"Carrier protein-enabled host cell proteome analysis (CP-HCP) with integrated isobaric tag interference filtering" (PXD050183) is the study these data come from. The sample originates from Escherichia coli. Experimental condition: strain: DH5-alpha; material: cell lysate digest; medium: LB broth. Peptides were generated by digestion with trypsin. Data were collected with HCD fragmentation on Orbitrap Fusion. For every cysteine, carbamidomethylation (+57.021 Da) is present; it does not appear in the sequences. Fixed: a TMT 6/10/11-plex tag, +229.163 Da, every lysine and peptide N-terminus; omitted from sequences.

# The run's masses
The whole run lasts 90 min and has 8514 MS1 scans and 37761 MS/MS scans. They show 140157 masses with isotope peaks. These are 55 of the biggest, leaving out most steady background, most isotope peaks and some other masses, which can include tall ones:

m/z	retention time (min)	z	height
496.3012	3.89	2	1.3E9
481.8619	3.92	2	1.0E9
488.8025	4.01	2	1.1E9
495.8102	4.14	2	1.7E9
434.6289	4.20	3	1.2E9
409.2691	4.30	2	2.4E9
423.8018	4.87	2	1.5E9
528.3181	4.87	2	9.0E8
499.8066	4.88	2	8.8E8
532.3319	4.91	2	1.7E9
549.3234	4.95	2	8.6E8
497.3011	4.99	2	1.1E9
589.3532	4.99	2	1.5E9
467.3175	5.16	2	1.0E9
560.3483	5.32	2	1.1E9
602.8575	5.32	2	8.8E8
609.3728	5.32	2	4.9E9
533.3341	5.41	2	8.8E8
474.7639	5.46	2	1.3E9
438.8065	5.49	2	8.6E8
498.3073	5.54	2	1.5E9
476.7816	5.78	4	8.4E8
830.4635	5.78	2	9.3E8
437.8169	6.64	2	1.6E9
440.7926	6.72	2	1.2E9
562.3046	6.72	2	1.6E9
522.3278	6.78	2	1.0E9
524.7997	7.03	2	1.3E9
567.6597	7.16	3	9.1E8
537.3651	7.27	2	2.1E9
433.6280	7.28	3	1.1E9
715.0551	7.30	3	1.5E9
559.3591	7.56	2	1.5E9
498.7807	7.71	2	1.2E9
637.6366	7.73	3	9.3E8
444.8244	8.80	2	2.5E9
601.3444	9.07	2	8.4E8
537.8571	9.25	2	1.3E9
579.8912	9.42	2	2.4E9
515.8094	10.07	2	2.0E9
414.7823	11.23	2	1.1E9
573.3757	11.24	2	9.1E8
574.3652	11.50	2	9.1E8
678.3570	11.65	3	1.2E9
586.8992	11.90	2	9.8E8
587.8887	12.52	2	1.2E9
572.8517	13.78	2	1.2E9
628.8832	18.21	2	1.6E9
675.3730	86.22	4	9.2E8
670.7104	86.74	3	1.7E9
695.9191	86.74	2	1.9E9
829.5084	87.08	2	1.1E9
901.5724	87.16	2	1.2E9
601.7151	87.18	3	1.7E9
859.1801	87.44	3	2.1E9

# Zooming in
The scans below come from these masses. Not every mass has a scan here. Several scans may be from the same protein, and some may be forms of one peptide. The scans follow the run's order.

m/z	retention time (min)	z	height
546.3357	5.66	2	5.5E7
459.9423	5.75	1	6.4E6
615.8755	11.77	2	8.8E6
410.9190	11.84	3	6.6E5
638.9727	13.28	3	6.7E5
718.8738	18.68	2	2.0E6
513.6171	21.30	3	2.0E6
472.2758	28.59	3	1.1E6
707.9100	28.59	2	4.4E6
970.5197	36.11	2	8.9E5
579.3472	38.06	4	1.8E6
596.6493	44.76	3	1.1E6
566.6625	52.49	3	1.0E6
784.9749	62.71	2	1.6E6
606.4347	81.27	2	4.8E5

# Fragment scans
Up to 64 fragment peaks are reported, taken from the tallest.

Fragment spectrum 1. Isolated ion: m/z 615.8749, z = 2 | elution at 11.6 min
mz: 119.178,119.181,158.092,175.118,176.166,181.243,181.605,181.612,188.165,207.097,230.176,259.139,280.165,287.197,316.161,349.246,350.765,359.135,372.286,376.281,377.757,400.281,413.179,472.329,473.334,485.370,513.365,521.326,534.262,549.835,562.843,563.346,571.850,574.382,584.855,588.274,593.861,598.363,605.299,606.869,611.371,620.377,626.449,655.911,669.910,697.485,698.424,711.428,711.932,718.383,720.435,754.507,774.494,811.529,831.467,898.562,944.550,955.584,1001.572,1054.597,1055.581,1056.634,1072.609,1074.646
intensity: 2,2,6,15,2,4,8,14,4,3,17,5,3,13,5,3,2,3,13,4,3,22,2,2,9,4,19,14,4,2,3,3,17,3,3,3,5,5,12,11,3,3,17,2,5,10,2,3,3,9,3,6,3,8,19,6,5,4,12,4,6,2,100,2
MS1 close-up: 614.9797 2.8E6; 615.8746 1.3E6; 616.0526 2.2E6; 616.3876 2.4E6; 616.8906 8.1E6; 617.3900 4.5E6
Peptide: GIILAGGSGTR
Confidence: secure, 99%
Also possible: n/a
Peak assignments: 400.28 is b2; 513.37 is b3; 831.47 is y9; 626.45 is b4; 175.12 is y1; 287.20 is b1; 372.29 is a2; 605.30 is y7; 606.87 is prec-H2O^2; 697.49 is b5; 718.38 is y8; 811.53 is b7; 898.56 is b8; 158.09 is y1-NH3; 754.51 is b6; 944.55 is y10; 259.14 is y2-NH3; 316.16 is y3-NH3; 534.26 is y6; 955.58 is b9; 485.37 is a3; 588.27 is y7-NH3; 1056.63 is b10

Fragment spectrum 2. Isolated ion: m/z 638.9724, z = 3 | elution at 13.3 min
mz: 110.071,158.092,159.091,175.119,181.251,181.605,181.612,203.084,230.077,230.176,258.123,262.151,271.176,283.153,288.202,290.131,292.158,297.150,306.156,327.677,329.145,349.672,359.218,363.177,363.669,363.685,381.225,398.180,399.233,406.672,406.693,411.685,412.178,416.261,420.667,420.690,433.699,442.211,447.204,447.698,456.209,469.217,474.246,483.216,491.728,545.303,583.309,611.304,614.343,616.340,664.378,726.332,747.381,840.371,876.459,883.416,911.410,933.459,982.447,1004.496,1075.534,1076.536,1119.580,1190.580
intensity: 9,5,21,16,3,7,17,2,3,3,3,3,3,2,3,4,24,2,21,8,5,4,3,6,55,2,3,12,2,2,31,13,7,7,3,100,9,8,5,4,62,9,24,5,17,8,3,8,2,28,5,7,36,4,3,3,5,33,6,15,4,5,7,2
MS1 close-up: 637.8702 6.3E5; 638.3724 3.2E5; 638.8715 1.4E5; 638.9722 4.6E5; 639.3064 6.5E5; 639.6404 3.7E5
Peptide: EDHDNAAWMAEQLR
Confidence: secure, 99%
Also possible: n/a
Peak assignments: 420.69 is b5^2; 456.21 is b6^2; 363.67 is b4^2; 747.38 is y6; 933.46 is y7; 616.34 is y5; 474.25 is b2; 306.16 is b3^2; 159.09 is immonium W; 491.73 is b7^2; 175.12 is y1; 1004.50 is y8; 411.69 is b5-H2O^2; 110.07 is immonium H; 545.30 is y4; 611.30 is b3; 412.18 is b5-NH3^2; 416.26 is y3; 726.33 is b4; 982.45 is b7; 329.15 is internal-AEQ; 447.20 is b6-H2O^2; 1076.54 is y9 13C; 911.41 is b6; 158.09 is y1-NH3; 483.22 is b7-NH3^2; 840.37 is b5; 1075.53 is y9; 447.70 is b6-NH3^2; 583.31 is a3; 230.08 is internal-DN; 271.18 is y2-NH3; 288.20 is y2; 258.12 is internal-AW; 359.22 is b1; 883.42 is a6; 203.08 is internal-MA; 399.23 is y3-NH3; 297.15 is b3-H2O^2

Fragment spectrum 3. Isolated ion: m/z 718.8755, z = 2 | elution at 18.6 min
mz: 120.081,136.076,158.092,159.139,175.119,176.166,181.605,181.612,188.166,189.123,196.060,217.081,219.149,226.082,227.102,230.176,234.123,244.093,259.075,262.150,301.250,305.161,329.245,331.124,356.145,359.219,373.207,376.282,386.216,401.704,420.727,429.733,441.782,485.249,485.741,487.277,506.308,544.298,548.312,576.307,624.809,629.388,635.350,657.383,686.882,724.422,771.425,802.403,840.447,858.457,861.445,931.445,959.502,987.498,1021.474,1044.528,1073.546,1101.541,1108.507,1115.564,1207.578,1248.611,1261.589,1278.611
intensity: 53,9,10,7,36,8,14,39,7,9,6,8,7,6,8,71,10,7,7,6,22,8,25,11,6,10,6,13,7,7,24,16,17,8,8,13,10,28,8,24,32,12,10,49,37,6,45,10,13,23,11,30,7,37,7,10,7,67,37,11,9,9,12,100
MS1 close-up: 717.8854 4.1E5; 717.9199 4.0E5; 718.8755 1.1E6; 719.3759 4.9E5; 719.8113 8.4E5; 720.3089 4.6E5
Peptide: VSCPEEIAFR
Confidence: secure, 99%
Also possible: n/a
Peak assignments: 120.08 is immonium F; 1108.51 is y9; 175.12 is y1; 931.45 is b6; 329.25 is b1; 576.31 is b3; 861.45 is y7; 1115.56 is b8; 506.31 is y4; 635.35 is y5; 1044.53 is b7; 802.40 is b5; 158.09 is y1-NH3; 548.31 is a3; 305.16 is y2-NH3; 1021.47 is y8; 356.15 is internal-PEE

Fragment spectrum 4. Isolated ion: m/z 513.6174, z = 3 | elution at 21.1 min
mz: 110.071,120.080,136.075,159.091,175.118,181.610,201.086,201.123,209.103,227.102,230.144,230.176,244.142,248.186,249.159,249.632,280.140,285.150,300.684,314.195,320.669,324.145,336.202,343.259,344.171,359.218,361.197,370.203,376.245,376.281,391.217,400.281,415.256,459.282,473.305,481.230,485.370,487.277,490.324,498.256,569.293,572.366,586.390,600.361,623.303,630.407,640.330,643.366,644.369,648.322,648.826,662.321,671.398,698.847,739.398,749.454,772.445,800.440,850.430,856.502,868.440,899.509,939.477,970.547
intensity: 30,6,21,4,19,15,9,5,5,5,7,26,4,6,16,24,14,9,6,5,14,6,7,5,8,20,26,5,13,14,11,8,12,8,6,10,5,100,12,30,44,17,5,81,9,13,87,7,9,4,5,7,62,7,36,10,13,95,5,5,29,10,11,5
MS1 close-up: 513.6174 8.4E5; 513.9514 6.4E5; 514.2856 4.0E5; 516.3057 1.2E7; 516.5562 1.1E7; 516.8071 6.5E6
Peptide: EQLAEVAAHWR
Confidence: secure, 99%
Also possible: n/a
Peak assignments: 800.44 is b5; 640.33 is y5; 600.36 is b3; 671.40 is b4; 569.29 is y4; 739.40 is y6; 498.26 is y3; 110.07 is immonium H; 868.44 is y7; 361.20 is y2; 249.63 is y3^2; 175.12 is y1; 280.14 is internal-AAH; 320.67 is y5^2; 939.48 is y8; 899.51 is b6; 481.23 is y3-NH3; 623.30 is y5-NH3; 285.15 is y4^2; 201.09 is internal-AE; 344.17 is y2-NH3; 324.15 is internal-HW; 209.10 is internal-AH; 850.43 is y7-H2O; 370.20 is y6^2; 970.55 is b7; 159.09 is immonium W

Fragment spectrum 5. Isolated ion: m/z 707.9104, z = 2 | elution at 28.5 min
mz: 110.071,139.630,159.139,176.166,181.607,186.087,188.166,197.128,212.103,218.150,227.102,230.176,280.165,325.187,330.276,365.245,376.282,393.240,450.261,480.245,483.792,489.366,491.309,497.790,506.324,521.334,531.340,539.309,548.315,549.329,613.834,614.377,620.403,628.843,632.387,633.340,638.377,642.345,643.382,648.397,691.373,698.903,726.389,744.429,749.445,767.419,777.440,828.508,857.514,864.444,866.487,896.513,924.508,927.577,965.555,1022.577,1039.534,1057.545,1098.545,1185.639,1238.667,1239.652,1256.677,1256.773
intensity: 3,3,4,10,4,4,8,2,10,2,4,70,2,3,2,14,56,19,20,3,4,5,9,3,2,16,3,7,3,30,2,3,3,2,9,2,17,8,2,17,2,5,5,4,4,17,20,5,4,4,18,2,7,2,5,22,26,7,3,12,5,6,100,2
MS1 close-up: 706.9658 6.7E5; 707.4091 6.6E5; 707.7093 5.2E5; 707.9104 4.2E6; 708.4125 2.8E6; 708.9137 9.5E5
Peptide: YGVVEFDK
Confidence: secure, 99%
Also possible: n/a
Peak assignments: 376.28 is y1; 549.33 is b3; 1039.53 is b7; 1022.58 is y7; 450.26 is b2; 777.44 is b5; 393.24 is b1; 866.49 is y5; 767.42 is y4; 648.40 is b4; 638.38 is y3; 521.33 is a3; 365.25 is a1; 491.31 is y2; 924.51 is b6; 965.56 is y6; 698.90 is prec-H2O^2; 749.45 is a5; 620.40 is a4; 896.51 is a6

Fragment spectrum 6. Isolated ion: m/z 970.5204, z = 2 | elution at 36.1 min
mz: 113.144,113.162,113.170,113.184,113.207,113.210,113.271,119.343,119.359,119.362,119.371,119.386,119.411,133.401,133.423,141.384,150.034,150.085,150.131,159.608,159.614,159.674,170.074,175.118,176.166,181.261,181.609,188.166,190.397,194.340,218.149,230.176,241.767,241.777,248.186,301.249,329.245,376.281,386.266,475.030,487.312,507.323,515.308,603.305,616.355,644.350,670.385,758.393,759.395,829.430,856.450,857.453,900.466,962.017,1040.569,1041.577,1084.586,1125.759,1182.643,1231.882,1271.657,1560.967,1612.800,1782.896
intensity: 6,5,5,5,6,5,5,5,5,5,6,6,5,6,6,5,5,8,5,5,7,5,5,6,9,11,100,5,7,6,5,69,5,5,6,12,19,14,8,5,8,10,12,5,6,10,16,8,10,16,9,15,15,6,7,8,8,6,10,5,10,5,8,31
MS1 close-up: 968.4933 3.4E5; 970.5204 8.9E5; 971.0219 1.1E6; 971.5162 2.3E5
Peptide: VGEENAAALGEYMK
Confidence: secure, 99%
Also possible: n/a
Peak assignments: 329.25 is b1; 829.43 is b6; 670.39 is y3; 900.47 is b7; 376.28 is y1; 301.25 is a1; 515.31 is b3; 507.32 is y2; 644.35 is b4; 1182.64 is y9; 856.45 is y5; 1084.59 is b9; 386.27 is b2; 487.31 is a3; 1041.58 is y7 13C; 758.39 is b5; 1040.57 is y7; 962.02 is prec-NH3^2; 616.36 is a4

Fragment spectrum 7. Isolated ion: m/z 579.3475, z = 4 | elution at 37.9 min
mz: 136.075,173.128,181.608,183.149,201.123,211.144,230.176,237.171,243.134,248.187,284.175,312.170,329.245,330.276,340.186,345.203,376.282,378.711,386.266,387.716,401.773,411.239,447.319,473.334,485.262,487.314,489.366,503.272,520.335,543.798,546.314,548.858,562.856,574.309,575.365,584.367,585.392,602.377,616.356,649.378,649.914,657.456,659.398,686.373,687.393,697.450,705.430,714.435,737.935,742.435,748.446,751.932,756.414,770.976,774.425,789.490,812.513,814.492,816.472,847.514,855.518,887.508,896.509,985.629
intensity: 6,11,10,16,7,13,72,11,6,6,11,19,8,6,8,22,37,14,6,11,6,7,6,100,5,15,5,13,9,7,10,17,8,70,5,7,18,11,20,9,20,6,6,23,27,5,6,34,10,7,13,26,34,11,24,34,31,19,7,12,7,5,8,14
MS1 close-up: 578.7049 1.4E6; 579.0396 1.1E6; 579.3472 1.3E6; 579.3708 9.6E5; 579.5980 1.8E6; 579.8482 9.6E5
Peptide: N[Deamidated]GTAISLEEKPLEPK
Confidence: secure, 99%
Also possible: n/a
Peak assignments: 473.33 is y2; 574.31 is b4; 376.28 is y1; 756.41 is b6-H2O; 714.44 is y8^2; 812.51 is y5; 687.39 is b5; 751.93 is b10^2; 774.43 is b6; 345.20 is b1; 649.91 is y7^2; 616.36 is internal-EEK; 814.49 is y10^2; 585.39 is y6^2; 183.15 is internal-PL-CO; 487.31 is internal-EK; 503.27 is b3; 211.14 is internal-PL; 237.17 is y2^2; 770.98 is y9^2; 602.38 is y3; 173.13 is internal-IS-CO; 546.31 is a4; 201.12 is internal-IS; 584.37 is y3-H2O; 243.13 is internal-LE; 659.40 is a5; 705.43 is y8-H2O^2; 887.51 is b7; 697.45 is y4-H2O; 485.26 is b3-H2O

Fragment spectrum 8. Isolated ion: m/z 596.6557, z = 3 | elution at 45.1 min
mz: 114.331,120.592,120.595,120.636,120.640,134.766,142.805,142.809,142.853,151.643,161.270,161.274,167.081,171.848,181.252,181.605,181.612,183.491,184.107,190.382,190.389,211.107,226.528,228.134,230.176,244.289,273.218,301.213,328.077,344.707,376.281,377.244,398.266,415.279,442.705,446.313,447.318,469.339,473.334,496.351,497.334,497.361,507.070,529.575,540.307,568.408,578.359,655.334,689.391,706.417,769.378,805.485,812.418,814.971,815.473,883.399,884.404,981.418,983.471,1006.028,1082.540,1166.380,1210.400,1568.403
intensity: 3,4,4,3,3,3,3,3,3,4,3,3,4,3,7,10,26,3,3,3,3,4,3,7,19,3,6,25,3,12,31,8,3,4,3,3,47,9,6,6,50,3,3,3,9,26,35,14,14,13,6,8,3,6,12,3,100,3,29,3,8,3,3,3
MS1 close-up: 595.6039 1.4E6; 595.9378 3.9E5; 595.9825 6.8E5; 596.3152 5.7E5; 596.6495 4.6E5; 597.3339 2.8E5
Peptide: FYDNDVVQMAK
Confidence: secure, 99%
Also possible: n/a
Peak assignments: 884.40 is b5; 447.32 is y2; 578.36 is y3; 376.28 is y1; 983.47 is b6; 655.33 is b3; 689.39 is y4-NH3; 706.42 is y4; 540.31 is b2; 1082.54 is b7; 377.24 is b1; 805.49 is y5; 228.13 is internal-VQ; 769.38 is b4

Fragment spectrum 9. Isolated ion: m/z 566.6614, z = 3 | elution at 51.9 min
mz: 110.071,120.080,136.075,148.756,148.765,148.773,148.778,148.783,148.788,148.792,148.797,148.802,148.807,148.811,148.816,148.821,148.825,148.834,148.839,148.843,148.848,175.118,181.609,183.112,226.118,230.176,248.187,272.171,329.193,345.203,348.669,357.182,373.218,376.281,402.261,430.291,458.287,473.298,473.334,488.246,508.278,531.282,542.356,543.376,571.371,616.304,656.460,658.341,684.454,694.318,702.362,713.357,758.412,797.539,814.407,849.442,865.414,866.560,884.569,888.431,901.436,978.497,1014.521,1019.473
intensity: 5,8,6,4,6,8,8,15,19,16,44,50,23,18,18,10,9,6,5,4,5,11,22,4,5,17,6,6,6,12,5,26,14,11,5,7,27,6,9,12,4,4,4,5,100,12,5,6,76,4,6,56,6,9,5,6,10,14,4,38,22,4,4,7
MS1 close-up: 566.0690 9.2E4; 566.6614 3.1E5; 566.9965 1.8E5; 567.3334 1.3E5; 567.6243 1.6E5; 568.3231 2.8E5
Peptide: DILIISTPQDTPR
Confidence: secure, 99%
Also possible: n/a
Peak assignments: 571.37 is b3; 684.45 is b4; 713.36 is y6; 458.29 is b2; 357.18 is y6^2; 901.44 is y8; 866.56 is b6-H2O; 373.22 is y3; 616.30 is y5; 488.25 is y4; 175.12 is y1; 797.54 is b5; 430.29 is a2; 272.17 is y2; 543.38 is a3; 226.12 is internal-PQ; 348.67 is y6-NH3^2; 814.41 is y7; 1014.52 is y9; 884.57 is b6

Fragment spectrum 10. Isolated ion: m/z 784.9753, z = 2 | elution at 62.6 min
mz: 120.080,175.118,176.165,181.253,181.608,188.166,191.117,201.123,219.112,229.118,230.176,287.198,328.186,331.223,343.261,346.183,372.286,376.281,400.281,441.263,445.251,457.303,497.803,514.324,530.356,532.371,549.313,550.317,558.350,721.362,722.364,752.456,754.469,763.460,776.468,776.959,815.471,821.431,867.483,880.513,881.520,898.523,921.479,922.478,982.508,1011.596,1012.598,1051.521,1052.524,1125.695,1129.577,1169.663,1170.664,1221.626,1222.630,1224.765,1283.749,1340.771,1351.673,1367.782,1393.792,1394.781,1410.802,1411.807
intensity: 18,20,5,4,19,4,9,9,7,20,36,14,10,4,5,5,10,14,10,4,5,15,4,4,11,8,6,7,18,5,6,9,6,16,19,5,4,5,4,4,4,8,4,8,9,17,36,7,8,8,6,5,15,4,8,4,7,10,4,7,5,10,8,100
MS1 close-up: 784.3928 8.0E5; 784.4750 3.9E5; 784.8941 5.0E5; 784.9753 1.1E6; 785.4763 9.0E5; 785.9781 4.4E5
Peptide: GLGTPVGSLLVGNR
Confidence: secure, 99%
Also possible: n/a
Peak assignments: 175.12 is y1; 776.47 is prec-NH3^2; 558.35 is b4; 1011.60 is b9; 457.30 is b3; 372.29 is a2; 400.28 is b2; 898.52 is b8; 754.47 is b6; 346.18 is y3; 1169.66 is y12; 445.25 is y4; 815.47 is y8; 881.52 is b8-H2O 13C; 880.51 is b8-H2O

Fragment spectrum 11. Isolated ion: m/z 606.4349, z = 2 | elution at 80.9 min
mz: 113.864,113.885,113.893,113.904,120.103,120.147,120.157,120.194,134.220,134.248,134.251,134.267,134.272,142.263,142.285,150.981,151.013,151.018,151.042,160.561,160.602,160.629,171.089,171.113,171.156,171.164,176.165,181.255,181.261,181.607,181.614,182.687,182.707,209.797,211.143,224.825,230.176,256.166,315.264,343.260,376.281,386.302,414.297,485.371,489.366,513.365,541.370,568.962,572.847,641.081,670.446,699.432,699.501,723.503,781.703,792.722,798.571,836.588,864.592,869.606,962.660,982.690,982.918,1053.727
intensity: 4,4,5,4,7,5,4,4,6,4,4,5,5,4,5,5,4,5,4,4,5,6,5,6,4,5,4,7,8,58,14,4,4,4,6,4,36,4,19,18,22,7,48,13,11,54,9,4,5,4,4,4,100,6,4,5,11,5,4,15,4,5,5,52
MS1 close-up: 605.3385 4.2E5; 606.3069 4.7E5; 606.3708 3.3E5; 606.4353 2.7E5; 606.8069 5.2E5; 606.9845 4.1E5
Peptide: LAVPLIK
Confidence: probable, 95%
Also possible: n/a
Peak assignments: 699.50 is y4; 513.37 is b3; 414.30 is b2; 376.28 is y1; 315.26 is a1; 343.26 is b1; 869.61 is y6; 485.37 is a3; 489.37 is y2; 798.57 is y5; 386.30 is a2; 171.11 is internal-AV; 723.50 is b5; 836.59 is b6

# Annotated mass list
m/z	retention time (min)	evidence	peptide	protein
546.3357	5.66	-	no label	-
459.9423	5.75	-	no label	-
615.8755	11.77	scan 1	GIILAGGSGTR	rfbA (or a close relative)
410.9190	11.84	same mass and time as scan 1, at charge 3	GIILAGGSGTR	rfbA (or a close relative)
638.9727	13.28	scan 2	EDHDNAAWMAEQLR	ltaE
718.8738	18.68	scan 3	VSCPEEIAFR	rfbA
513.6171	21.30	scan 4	EQLAEVAAHWR	ltaE
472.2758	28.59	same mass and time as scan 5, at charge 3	YGVVEFDK	rfbA
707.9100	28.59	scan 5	YGVVEFDK	rfbA
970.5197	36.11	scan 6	VGEENAAALGEYMK	ltaE
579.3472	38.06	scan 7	N[Deamidated]GTAISLEEKPLEPK	rfbA
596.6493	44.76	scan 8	FYDNDVVQMAK	rfbA
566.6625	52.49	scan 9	DILIISTPQDTPR	rfbA
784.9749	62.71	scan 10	GLGTPVGSLLVGNR	ltaE
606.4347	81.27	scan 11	LAVPLIK	rfbA

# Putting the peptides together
- Scans 1, 3, 5, 7, 8, 9 and 11: 7 peptides of Glucose-1-phosphate thymidylyltransferase 1 (rfbA, P37744). These scans cover residues 6-16, 51-63, 146-168, 178-188, 251-260 and 272-278 of its 293 residues. 1 of the peptides could also come from a close relative.
- Scans 2, 4, 6 and 10: 4 peptides of Low specificity L-threonine aldolase (ltaE, P58319). These scans cover residues 198-211, 251-264, 282-295 and 318-328 of its 333 residues.